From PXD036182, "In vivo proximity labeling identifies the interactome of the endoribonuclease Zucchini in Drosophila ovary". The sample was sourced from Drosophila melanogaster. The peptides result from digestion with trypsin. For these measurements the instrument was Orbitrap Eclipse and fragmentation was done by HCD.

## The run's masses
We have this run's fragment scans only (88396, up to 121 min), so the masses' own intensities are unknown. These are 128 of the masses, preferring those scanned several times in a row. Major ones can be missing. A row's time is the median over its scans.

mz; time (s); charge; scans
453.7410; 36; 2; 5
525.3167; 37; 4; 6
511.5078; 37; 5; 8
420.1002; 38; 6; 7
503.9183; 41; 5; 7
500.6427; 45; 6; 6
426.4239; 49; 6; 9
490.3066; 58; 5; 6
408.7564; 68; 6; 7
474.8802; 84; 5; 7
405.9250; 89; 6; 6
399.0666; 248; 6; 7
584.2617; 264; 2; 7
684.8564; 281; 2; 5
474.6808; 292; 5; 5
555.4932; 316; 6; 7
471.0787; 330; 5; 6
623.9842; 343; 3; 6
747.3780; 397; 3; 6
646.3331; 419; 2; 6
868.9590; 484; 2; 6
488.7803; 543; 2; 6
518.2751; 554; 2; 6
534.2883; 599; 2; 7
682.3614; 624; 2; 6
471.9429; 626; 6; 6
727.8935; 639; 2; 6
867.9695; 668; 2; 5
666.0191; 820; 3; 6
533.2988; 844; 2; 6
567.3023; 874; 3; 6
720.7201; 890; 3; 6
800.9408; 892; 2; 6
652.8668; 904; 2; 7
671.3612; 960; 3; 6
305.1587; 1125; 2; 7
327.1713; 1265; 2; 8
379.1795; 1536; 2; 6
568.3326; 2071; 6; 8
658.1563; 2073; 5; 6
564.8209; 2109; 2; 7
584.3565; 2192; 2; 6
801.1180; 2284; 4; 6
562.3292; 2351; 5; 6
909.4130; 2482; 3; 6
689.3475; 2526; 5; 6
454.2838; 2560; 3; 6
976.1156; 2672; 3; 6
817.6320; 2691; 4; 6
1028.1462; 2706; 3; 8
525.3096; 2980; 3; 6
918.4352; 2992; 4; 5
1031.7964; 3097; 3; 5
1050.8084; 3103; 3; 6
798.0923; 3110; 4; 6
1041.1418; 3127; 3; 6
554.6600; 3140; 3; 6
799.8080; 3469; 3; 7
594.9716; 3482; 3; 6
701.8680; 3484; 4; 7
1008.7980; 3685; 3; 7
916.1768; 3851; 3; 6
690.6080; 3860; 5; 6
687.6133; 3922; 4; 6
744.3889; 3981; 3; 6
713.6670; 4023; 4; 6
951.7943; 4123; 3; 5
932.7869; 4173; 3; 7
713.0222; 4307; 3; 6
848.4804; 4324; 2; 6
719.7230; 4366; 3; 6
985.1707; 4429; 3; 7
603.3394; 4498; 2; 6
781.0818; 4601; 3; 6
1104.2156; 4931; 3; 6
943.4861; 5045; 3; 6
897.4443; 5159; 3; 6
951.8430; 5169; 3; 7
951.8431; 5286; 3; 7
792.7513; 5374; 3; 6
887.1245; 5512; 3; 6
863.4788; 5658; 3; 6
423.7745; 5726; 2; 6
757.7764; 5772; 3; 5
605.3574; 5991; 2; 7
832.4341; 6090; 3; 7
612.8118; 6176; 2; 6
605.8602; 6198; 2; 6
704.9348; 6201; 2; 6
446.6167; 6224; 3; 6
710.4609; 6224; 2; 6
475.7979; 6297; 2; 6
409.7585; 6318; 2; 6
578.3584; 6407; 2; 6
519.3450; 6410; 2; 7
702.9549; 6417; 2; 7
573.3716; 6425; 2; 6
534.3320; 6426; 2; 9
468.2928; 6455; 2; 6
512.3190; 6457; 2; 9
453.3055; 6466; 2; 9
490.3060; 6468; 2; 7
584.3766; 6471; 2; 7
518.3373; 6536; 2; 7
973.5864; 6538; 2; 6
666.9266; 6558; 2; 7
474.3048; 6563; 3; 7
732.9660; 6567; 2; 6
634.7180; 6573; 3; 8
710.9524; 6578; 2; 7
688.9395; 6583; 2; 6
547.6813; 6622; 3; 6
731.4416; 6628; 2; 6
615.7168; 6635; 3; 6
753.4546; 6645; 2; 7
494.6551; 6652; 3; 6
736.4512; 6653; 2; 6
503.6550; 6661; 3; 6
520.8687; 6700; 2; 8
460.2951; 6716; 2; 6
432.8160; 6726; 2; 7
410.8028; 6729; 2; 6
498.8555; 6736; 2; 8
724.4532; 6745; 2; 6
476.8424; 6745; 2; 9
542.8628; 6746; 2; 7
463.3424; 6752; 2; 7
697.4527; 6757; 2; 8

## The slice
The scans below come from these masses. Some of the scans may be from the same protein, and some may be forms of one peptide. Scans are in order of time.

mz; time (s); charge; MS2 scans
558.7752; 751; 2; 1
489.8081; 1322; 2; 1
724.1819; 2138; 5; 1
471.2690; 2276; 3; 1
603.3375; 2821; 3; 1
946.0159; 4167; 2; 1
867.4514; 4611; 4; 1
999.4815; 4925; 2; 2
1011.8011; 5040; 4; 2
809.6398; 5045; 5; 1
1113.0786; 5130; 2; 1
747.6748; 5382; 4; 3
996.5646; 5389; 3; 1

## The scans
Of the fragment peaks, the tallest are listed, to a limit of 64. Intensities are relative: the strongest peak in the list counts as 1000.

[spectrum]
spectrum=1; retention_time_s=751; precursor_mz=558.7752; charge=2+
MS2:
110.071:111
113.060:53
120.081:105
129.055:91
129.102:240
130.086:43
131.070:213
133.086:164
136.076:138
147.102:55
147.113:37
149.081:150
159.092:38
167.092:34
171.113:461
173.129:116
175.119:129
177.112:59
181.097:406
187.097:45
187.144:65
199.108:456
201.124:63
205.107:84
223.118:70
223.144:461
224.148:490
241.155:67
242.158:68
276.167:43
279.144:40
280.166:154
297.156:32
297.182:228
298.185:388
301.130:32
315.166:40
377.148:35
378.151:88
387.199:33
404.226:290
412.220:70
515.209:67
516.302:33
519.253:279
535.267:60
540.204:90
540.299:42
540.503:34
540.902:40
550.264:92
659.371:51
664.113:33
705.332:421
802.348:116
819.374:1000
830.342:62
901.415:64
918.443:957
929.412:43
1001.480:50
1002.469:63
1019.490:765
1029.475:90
Fragment ions: {"819.374": "y6", "918.443": "y7", "1019.490": "y8", "171.113": "a2", "199.108": "b2", "705.332": "y5", "181.097": "b2-H2O", "404.226": "y3", "519.253": "y4", "280.166": "b3-H2O", "175.119": "y1", "173.129": "int(TV-CO)", "802.348": "y6-NH3", "550.264": "precursor-NH3^2", "412.220": "b4", "901.415": "y7-NH3", "201.124": "int(TV)", "1002.469": "y8-NH3", "1001.480": "y8-H2O", "276.167": "y2", "315.166": "int(TVN)", "159.092": "imm W", "387.199": "y3-NH3", "301.130": "int(NW)", "297.156": "int(TVN-H2O)"}
Best candidate: PTVNWDQTR (prob. 0.99)
From: Elongation factor 1 alpha-like factor (eRF3, P91944)

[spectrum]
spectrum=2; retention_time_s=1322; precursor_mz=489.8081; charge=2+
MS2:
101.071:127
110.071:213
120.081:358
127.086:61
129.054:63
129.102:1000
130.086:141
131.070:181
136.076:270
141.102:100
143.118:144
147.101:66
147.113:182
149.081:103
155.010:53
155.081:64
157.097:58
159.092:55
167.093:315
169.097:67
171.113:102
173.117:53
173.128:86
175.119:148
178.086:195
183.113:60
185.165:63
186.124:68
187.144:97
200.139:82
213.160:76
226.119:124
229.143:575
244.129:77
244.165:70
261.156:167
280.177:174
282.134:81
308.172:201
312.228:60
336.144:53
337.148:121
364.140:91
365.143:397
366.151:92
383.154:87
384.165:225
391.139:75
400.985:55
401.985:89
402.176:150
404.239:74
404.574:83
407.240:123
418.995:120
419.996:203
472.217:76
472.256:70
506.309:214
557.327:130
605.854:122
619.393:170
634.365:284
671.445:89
Fragment ions: {"129.102": "y1-H2O", "167.093": "a1", "506.309": "b4", "110.071": "imm H", "308.172": "b2", "147.113": "y1", "280.177": "a2", "619.393": "b5", "261.156": "y2", "130.086": "y1-NH3", "407.240": "b3", "671.445": "y6", "244.129": "y2-NH3", "312.228": "int(LVV)"}
Best candidate: [Carbamidomethyl]-HLVVLVNK (prob. 0.50); alternatively H[Carbamidomethyl]LVVLVNK (prob. 0.25); alternatively something else (prob. 0.25)
The peaks do not settle the modification site.
From: Elongation factor 1 alpha-like factor (eRF3, P91944), if the peptide is right

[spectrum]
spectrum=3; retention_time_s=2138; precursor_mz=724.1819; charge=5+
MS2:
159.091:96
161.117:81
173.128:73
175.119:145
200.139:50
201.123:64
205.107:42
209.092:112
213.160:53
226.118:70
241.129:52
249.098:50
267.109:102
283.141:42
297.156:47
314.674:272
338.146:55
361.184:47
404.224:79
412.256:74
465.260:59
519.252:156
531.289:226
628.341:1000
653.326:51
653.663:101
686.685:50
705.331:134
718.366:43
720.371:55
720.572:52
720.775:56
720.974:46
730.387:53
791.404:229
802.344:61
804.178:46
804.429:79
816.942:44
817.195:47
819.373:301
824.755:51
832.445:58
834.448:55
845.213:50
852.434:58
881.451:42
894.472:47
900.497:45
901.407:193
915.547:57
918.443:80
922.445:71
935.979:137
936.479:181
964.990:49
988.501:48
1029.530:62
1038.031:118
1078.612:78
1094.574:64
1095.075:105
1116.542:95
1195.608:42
Relative to scan 1, this peptide measures about 2500.34 Da heavier. Shared peaks include scan 1's y1, y3, y4, y5, y6 and y7.
Fragment ions: {"819.373": "y6", "901.407": "y7-NH3", "519.252": "y4", "175.119": "y1", "705.331": "y5", "267.109": "b2", "159.091": "imm W", "1116.542": "y9", "918.443": "y7", "404.224": "y3", "802.344": "y6-NH3", "720.775": "precursor-NH3^5", "834.448": "b23^3", "338.146": "b3", "720.572": "precursor-H2O^5", "249.098": "b2-H2O", "720.974": "precursor-NH3^5 M+1"}
Best candidate: EHAMLAKTAGVKHLVVLVNKMDDPTVNWDQTR (prob. 0.90)
From: Elongation factor 1 alpha-like factor (eRF3, P91944)

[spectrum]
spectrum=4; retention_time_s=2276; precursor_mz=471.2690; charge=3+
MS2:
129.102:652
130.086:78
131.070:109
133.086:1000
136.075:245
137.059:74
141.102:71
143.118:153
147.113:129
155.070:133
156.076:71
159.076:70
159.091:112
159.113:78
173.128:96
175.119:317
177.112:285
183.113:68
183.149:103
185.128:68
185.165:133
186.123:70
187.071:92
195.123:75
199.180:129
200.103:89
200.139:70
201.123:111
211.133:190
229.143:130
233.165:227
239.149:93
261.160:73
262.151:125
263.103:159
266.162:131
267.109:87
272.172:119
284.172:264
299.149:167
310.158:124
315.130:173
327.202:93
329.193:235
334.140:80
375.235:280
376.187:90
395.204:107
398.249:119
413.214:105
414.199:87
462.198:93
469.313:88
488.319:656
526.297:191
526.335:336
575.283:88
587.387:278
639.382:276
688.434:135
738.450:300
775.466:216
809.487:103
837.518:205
Fragment ions: {"129.102": "y1-H2O", "738.450": "y6", "639.382": "y5", "284.172": "y2", "233.165": "a2", "837.518": "y7", "526.297": "y4", "266.162": "y2-H2O", "147.113": "y1", "395.204": "y3-H2O", "413.214": "y3", "376.187": "b3", "575.283": "b5", "130.086": "y1-NH3", "261.160": "b2"}
Best candidate: IFDAQVVILEHK (prob. 0.99)
From: Elongation factor 1 alpha-like factor (eRF3, P91944)
Probable second peptide in the scan: KAAVVGISTVILSR, 3+, precursor 471.96. Ions: y1 175.119, b2 200.139, y2 262.151, y3 375.235, b5 469.313, y4 488.319, b6 526.335, y5 587.387, y6 688.434, y7 775.466

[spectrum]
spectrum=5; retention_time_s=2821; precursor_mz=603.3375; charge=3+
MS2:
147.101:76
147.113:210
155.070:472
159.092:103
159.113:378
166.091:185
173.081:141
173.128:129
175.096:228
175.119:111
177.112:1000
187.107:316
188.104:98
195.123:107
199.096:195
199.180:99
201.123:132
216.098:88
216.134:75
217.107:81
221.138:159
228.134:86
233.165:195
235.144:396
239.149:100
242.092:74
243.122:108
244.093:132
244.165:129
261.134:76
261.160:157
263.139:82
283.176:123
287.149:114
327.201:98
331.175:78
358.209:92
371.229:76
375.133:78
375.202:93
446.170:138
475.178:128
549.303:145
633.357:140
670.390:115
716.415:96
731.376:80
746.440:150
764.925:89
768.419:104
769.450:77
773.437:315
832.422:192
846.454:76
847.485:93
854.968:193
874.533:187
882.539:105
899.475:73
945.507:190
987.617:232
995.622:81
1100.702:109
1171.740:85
Fragment ions: {"235.144": "a2", "773.437": "y14^2", "987.617": "y9", "147.113": "y1", "854.968": "y15^2", "874.533": "y8", "746.440": "y7", "633.357": "y6", "446.170": "int(NEMA)", "1100.702": "y10", "716.415": "y13^2", "764.925": "y14-NH3^2", "1171.740": "y11", "263.139": "b2", "375.133": "int(NEM)", "846.454": "y15-NH3^2"}
Best candidate: VYNEMAIIKIAQSTVK (prob. 0.99)
From: Uncharacterized protein, isoform A (Dmel\CG10254, Q9XZ32)

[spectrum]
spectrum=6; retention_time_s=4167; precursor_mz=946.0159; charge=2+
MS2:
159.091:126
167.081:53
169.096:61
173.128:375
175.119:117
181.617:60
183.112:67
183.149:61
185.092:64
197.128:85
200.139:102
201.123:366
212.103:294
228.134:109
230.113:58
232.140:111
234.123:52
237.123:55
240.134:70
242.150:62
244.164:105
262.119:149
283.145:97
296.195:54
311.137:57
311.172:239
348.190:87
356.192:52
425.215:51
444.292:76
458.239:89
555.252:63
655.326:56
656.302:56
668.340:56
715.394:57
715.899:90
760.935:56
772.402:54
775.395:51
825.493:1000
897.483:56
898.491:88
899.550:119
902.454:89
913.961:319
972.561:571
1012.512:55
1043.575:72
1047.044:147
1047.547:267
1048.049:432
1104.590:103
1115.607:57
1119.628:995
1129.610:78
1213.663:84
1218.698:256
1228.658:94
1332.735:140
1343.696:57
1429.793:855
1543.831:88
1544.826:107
Fragment ions: {"825.493": "y8", "1119.628": "y10", "1429.793": "y13", "972.561": "y9", "173.128": "a2", "201.123": "b2", "212.103": "int(NP)", "1218.698": "y11", "311.172": "int(PNV)", "262.119": "int(FN)", "1332.735": "y12", "175.119": "y1", "232.140": "y2", "228.134": "int(NI)", "1544.826": "y14 M+1", "200.139": "int(NI-CO)", "715.899": "y13^2 M+1", "458.239": "int(VFNP)", "1543.831": "y14", "348.190": "b3", "444.292": "y4", "183.112": "b2-H2O", "715.394": "y13^2", "656.302": "b6-NH3", "772.402": "b7", "234.123": "int(FN-CO)", "425.215": "int(NPNV)"}
Best candidate: TVFNPNVFFPGNIVIGR (prob. 0.99)
From: Uncharacterized protein, isoform A (Dmel\CG10254, Q9XZ32)

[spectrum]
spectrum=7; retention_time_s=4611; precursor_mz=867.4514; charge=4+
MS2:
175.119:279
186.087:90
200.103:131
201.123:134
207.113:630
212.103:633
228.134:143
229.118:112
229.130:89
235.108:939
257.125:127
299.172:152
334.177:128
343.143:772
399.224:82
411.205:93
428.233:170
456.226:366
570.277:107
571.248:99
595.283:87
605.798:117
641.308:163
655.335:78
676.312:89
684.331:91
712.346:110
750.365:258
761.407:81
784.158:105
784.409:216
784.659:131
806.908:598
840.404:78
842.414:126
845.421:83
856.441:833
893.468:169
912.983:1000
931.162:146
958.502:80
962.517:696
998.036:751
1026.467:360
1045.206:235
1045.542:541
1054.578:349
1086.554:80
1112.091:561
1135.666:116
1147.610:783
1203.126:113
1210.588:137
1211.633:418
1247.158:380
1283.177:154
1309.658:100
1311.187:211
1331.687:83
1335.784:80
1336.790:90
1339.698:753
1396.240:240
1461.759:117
Fragment ions: {"912.983": "y16^2", "235.108": "b2", "856.441": "y15^2", "1147.610": "y21^2", "343.143": "int(PNM)", "1339.698": "y26^2", "998.036": "y18^2", "962.517": "y17^2", "212.103": "int(PN)", "207.113": "a2", "806.908": "y14^2", "1112.091": "y20^2", "1045.542": "y30^3 M+1", "1211.633": "y22^2", "1247.158": "y23^2", "456.226": "int(PNMI)", "1054.578": "y19^2", "175.119": "y1", "750.365": "y13^2", "1396.240": "y27^2", "1045.206": "y30^3", "784.409": "y30^4 M+1", "1311.187": "y25^2", "893.468": "y26^3", "299.172": "int(IGGA)", "931.162": "y27^3", "228.134": "int(IGG)", "201.123": "int(IS)", "784.659": "y30^4 M+2", "200.103": "int(AQ)", "334.177": "b3", "257.125": "int(GGAA)", "1461.759": "y28^2", "1203.126": "y22-NH3^2", "229.118": "int(DL)", "784.158": "y30^4", "186.087": "int(GGA)", "676.312": "b6", "595.283": "y5", "399.224": "int(DLAV)"}
Best candidate: SFVPNMIGGAAQADLAVLVISARKGEFETGFDR (prob. 0.99)
From: Elongation factor 1 alpha-like factor (eRF3, P91944)

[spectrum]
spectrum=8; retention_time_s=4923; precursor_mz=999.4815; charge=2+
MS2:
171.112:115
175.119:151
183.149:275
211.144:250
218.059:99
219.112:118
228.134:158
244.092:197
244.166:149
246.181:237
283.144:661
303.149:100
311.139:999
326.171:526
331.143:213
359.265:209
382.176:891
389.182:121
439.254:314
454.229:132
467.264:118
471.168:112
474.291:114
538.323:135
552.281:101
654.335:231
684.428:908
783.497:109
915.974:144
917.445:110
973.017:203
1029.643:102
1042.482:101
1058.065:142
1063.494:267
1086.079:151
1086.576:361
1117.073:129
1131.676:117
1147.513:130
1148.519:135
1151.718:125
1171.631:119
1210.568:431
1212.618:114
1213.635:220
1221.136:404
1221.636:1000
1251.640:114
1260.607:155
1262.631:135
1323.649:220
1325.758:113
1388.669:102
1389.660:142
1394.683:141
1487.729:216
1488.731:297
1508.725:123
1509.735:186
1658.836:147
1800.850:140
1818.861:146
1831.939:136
Fragment ions: {"1210.568": "y9", "1063.494": "y8", "654.335": "y5", "1323.649": "y10", "1509.735": "y12 M+1", "175.119": "y1", "1394.683": "y11", "1508.725": "y12", "171.112": "a2", "917.445": "b8-H2O"}
Best candidate: TPYQNALFFFDFQFGR (prob. 0.90)
From: Uncharacterized protein, isoform A (Dmel\CG10254, Q9XZ32)

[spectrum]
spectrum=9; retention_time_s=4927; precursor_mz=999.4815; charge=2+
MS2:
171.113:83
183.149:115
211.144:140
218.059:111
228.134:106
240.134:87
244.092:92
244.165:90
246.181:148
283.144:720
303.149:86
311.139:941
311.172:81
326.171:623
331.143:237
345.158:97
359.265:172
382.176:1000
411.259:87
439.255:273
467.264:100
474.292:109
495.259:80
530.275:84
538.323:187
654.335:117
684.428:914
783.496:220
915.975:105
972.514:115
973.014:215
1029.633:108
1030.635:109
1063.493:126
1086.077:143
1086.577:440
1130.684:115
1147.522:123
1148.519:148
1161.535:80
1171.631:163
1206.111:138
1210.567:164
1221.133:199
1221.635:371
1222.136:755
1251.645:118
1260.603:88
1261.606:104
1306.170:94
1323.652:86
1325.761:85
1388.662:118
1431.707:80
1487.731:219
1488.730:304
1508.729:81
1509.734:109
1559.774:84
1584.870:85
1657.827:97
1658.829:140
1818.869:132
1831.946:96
Same precursor as scan 8 and at about the same time. The peaks in common include scan 8's y5, y8, y9, y10 and y12.
Fragment ions: {"1210.567": "y9", "1063.493": "y8", "654.335": "y5", "1509.734": "y12 M+1", "1323.652": "y10", "171.113": "a2", "1508.729": "y12"}
Best candidate: TPYQNALFFFDFQFGR (prob. 0.90)
From: Uncharacterized protein, isoform A (Dmel\CG10254, Q9XZ32)

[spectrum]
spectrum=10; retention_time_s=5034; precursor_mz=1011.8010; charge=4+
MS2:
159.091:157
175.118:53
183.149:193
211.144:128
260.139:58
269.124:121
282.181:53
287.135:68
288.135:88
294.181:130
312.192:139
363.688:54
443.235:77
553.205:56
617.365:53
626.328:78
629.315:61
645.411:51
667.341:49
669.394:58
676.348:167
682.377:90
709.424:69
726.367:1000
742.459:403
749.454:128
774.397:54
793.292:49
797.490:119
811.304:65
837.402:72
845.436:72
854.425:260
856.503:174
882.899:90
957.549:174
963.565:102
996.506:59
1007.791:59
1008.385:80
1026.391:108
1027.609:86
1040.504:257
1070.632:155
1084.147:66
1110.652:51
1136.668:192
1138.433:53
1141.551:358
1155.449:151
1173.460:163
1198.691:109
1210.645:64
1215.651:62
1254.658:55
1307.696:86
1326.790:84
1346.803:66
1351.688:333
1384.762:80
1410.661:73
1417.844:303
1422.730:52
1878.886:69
Fragment ions: {"742.459": "y6", "957.549": "y8", "856.503": "y7", "1070.632": "y9", "269.124": "b3-H2O", "1198.691": "y10", "963.565": "y17^2", "882.899": "b16^2", "1027.609": "y18^2", "1326.790": "y11", "287.135": "b3", "1084.147": "y19^2", "1215.651": "y32^3", "175.118": "y1", "645.411": "y5"}
Best candidate: GTQLGNENSRVYNEMAIIKIAQSTVKQLTNPPLIFR (prob. 0.90)
From: Uncharacterized protein, isoform A (Dmel\CG10254, Q9XZ32)

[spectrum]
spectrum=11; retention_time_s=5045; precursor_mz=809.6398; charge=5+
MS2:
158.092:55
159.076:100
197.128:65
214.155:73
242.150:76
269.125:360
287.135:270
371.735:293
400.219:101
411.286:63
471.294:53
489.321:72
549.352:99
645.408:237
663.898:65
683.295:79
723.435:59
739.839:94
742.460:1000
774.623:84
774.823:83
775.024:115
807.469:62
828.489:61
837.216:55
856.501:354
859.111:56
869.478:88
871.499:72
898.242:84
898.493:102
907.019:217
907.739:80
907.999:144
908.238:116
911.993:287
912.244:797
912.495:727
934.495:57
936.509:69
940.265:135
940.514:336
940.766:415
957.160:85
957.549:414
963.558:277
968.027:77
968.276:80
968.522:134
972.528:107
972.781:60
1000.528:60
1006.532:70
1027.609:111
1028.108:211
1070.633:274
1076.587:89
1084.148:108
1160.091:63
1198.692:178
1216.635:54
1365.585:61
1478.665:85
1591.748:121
The same neutral mass as scan 10, in a different charge state and at about the same time. The peaks in common include scan 10's y6, y7, y8, y9, y10, y17^2, y18^2 and y19^2.
Fragment ions: {"742.460": "y6", "957.549": "y8", "269.125": "b3-H2O", "856.501": "y7", "940.514": "y8-NH3", "371.735": "y6^2", "963.558": "y17^2", "1070.633": "y9", "287.135": "b3", "645.408": "y5", "907.019": "y16^2", "1028.108": "y18^2 M+1", "1198.692": "y10", "1027.609": "y18^2", "1084.148": "y19^2", "400.219": "b4", "159.076": "b2", "683.295": "b7-NH3", "242.150": "int(QL)", "214.155": "int(QL-CO)", "871.499": "y15^2", "663.898": "y11^2", "807.469": "y14^2", "158.092": "y1-NH3", "471.294": "int(KQLT)"}
Best candidate: GTQLGNENSRVYNEMAIIKIAQSTVKQLTNPPLIFR (prob. 0.90)
From: Uncharacterized protein, isoform A (Dmel\CG10254, Q9XZ32)

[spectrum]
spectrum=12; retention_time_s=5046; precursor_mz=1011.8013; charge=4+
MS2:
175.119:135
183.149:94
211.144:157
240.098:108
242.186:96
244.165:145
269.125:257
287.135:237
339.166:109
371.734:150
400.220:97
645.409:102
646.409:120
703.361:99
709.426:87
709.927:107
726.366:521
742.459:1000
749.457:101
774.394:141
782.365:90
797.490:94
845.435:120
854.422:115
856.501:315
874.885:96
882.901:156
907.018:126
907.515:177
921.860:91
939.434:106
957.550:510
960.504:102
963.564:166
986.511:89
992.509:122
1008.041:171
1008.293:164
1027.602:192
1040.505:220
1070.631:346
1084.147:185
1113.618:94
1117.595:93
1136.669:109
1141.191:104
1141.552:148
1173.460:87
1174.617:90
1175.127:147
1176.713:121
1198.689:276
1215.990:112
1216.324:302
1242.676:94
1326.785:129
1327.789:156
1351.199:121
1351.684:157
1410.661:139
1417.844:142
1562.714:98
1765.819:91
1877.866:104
Same precursor as scan 10 and at about the same time. The peaks in common include scan 10's y7, y8, y9, y10, y11, y17^2, y18^2 and y19^2.
Fragment ions: {"742.459": "y6", "957.550": "y8", "1070.631": "y9", "856.501": "y7", "1198.689": "y10", "269.125": "b3-H2O", "287.135": "b3", "1027.602": "y18^2", "1084.147": "y19^2", "907.515": "y16^2 M+1", "963.564": "y17^2", "211.144": "int(PL)", "882.901": "b16^2", "1327.789": "y11 M+1", "371.734": "y6^2", "175.119": "y1", "1326.785": "y11", "907.018": "y16^2", "939.434": "b17^2", "1877.866": "b17", "645.409": "y5", "1562.714": "b14", "400.220": "b4", "242.186": "int(IK)", "183.149": "int(PL-CO)"}
Best candidate: GTQLGNENSRVYNEMAIIKIAQSTVKQLTNPPLIFR (prob. 0.90)
From: Uncharacterized protein, isoform A (Dmel\CG10254, Q9XZ32)
Probable second peptide in the scan: QKSSDEVLLIGAGITLYEC[Carbamidomethyl]LAAADQLEK, 3+, precursor 1012.53. Ions: y6 703.361, y7 774.394, y8 845.435, b10 1113.618, y12 1410.661

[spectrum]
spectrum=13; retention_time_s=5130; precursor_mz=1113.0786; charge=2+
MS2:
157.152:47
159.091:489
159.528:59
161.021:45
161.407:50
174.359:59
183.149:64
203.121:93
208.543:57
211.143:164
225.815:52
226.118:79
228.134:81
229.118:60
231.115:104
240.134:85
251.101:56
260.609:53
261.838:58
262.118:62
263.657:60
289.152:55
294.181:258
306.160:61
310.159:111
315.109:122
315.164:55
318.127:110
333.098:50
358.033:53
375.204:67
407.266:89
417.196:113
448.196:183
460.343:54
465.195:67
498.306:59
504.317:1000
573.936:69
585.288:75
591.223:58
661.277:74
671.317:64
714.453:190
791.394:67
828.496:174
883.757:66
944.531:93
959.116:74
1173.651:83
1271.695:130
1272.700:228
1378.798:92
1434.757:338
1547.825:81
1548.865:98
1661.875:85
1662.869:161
Fragment ions: {"504.317": "y4", "159.091": "imm W", "1434.757": "y12", "294.181": "y2", "714.453": "y6", "448.196": "int(WFN)", "828.496": "y7", "211.143": "int(PI)", "1662.869": "y14 M+1", "1271.695": "y11", "417.196": "b3", "318.127": "int(MW)", "231.115": "b2", "203.121": "a2", "407.266": "y3", "1661.875": "y14", "228.134": "int(NI)", "1547.825": "y13", "661.277": "b5-NH3", "375.204": "int(FNI)", "791.394": "b6", "465.195": "int(MWF)", "183.149": "int(PI-CO)", "262.118": "int(FN)", "229.118": "int(ID)"}
Best candidate: VMWFNIYTNIDNPIPLFK (prob. 0.99)
From: Uncharacterized protein, isoform A (Dmel\CG10254, Q9XZ32)

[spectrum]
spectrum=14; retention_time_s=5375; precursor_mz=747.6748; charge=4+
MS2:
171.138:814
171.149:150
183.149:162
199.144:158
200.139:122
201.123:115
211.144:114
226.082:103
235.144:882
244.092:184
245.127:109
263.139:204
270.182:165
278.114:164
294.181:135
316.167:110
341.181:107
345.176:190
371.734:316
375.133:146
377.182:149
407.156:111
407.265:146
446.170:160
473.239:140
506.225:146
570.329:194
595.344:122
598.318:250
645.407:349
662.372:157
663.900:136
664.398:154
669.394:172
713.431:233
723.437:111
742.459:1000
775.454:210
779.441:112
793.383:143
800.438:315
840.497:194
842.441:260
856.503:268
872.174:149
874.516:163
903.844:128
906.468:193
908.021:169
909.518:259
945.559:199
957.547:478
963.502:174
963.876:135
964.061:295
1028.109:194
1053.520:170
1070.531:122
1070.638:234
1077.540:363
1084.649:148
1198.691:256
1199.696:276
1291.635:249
Relative to scan 11, this peptide measures about 1056.49 Da lighter. The peaks in common include that scan's y5, y6, y6^2, y7, y8, y9, y10 and y11^2.
Fragment ions: {"742.459": "y6", "235.144": "a2", "957.547": "y8", "645.407": "y5", "371.734": "y6^2", "1199.696": "y10 M+1", "856.503": "y7", "1198.691": "y10", "1070.638": "y9", "713.431": "y12^2", "263.139": "b2", "446.170": "int(NEMA)", "664.398": "y11^2 M+1", "377.182": "b3", "506.225": "b4", "375.133": "int(NEM)", "663.900": "y11^2", "407.156": "int(YNE)", "316.167": "int(MAI)", "245.127": "b2-H2O"}
Best candidate: VYNEMAIIKIAQSTVKQLTNPPLIFR (prob. 0.90)
From: Uncharacterized protein, isoform A (Dmel\CG10254, Q9XZ32)

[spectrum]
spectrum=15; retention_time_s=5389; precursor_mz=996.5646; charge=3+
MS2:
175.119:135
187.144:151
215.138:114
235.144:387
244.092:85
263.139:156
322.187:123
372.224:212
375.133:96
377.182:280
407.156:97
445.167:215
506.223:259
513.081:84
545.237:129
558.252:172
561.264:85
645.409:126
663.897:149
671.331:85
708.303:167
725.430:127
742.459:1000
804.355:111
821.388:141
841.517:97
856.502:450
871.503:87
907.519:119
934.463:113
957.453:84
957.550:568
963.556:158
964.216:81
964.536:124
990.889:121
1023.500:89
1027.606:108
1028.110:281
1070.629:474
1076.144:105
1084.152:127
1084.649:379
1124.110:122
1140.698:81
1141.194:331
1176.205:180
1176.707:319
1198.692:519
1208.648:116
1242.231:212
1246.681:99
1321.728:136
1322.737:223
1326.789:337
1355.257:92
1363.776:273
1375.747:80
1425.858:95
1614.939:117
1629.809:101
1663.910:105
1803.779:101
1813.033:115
Same neutral mass as scan 14, in a different charge state and at about the same time. Shared peaks include scan 14's b4, y5, y6, y7, y8, y9, y10 and y11^2.
Fragment ions: {"742.459": "y6", "957.550": "y8", "1198.692": "y10", "1070.629": "y9", "856.502": "y7", "235.144": "a2", "1326.789": "y11", "1176.707": "y21^2 M+1", "377.182": "b3", "506.223": "b4", "1176.205": "y21^2", "708.303": "b6", "963.556": "y17^2", "263.139": "b2", "187.144": "int(LT-CO)", "663.897": "y11^2", "821.388": "b7", "175.119": "y1", "1084.152": "y19^2", "725.430": "y6-NH3", "645.409": "y5", "322.187": "y2", "990.889": "precursor-NH3^3", "1813.033": "y16", "215.138": "int(LT)", "934.463": "b8", "804.355": "b7-NH3", "1027.606": "y18^2", "1246.681": "b11", "407.156": "int(YNE)", "375.133": "int(NEM)", "1425.858": "y12", "871.503": "y15^2", "244.092": "int(NE)", "1140.698": "y20^2"}
Best candidate: VYNEMAIIKIAQSTVKQLTNPPLIFR (prob. 0.99)
From: Uncharacterized protein, isoform A (Dmel\CG10254, Q9XZ32)

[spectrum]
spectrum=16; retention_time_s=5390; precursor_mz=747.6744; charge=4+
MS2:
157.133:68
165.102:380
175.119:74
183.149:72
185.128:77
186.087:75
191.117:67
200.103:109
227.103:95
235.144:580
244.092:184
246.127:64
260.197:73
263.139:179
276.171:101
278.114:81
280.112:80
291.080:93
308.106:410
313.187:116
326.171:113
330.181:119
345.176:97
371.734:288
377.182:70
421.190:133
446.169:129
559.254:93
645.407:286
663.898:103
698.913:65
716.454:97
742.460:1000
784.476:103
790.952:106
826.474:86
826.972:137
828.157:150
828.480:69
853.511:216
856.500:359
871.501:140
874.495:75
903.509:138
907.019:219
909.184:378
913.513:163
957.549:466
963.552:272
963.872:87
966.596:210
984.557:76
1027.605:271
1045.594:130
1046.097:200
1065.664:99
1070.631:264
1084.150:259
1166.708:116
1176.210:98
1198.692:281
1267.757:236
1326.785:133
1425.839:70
Same precursor as scan 14 and at about the same time. The peaks in common include that scan's y5, y6, y6^2, y7, y8, y9, y10 and y11^2.
Fragment ions: {"742.460": "y6", "235.144": "a2", "957.549": "y8", "909.184": "y24^3", "856.500": "y7", "371.734": "y6^2", "645.407": "y5", "1198.692": "y10", "963.552": "y17^2", "1027.605": "y18^2", "1070.631": "y9", "1084.150": "y19^2", "907.019": "y16^2", "244.092": "int(NE)", "263.139": "b2", "828.157": "y22^3", "871.501": "y15^2", "1326.785": "y11", "446.169": "int(NEMA)", "313.187": "int(IAQ)", "200.103": "int(AQ)", "663.898": "y11^2", "784.476": "y21^3", "1176.210": "y21^2", "278.114": "int(YN)", "185.128": "int(AI)", "175.119": "y1", "377.182": "b3", "157.133": "int(AI-CO)"}
Best candidate: VYNEMAIIKIAQSTVKQLTNPPLIFR (prob. 0.99)
From: Uncharacterized protein, isoform A (Dmel\CG10254, Q9XZ32)

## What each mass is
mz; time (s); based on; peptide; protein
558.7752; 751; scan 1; PTVNWDQTR; eRF3
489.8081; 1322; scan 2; [Carbamidomethyl]-HLVVLVNK (only a guess); eRF3, if the peptide is right
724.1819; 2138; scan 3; EHAMLAKTAGVKHLVVLVNKMDDPTVNWDQTR; eRF3
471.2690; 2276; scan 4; IFDAQVVILEHK; eRF3
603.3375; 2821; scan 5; VYNEMAIIKIAQSTVK; Uncharacterized protein, isoform A (Q9XZ32)
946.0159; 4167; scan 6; TVFNPNVFFPGNIVIGR; Uncharacterized protein, isoform A (Q9XZ32)
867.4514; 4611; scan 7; SFVPNMIGGAAQADLAVLVISARKGEFETGFDR; eRF3
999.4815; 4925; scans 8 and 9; TPYQNALFFFDFQFGR; Uncharacterized protein, isoform A (Q9XZ32)
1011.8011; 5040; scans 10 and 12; GTQLGNENSRVYNEMAIIKIAQSTVKQLTNPPLIFR; Uncharacterized protein, isoform A (Q9XZ32)
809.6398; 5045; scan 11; GTQLGNENSRVYNEMAIIKIAQSTVKQLTNPPLIFR; Uncharacterized protein, isoform A (Q9XZ32)
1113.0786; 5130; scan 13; VMWFNIYTNIDNPIPLFK; Uncharacterized protein, isoform A (Q9XZ32)
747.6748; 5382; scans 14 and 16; VYNEMAIIKIAQSTVKQLTNPPLIFR; Uncharacterized protein, isoform A (Q9XZ32)
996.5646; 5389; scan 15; VYNEMAIIKIAQSTVKQLTNPPLIFR; Uncharacterized protein, isoform A (Q9XZ32)

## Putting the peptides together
- Scans 1, 3, 4 and 7: 4 peptides of Elongation factor 1 alpha-like factor (eRF3, P91944). These scans cover residues 285-317, 323-354 and 515-526 of its 619 residues. Scan 2 may belong here too.
- Scans 5, 6, 8, 9, 10, 11, 12, 13, 14, 15 and 16: 6 peptides of Uncharacterized protein, isoform A (Dmel\CG10254, Q9XZ32). These scans cover residues 257-273, 619-636, 1163-1178 and 1257-1292 of its 1398 residues.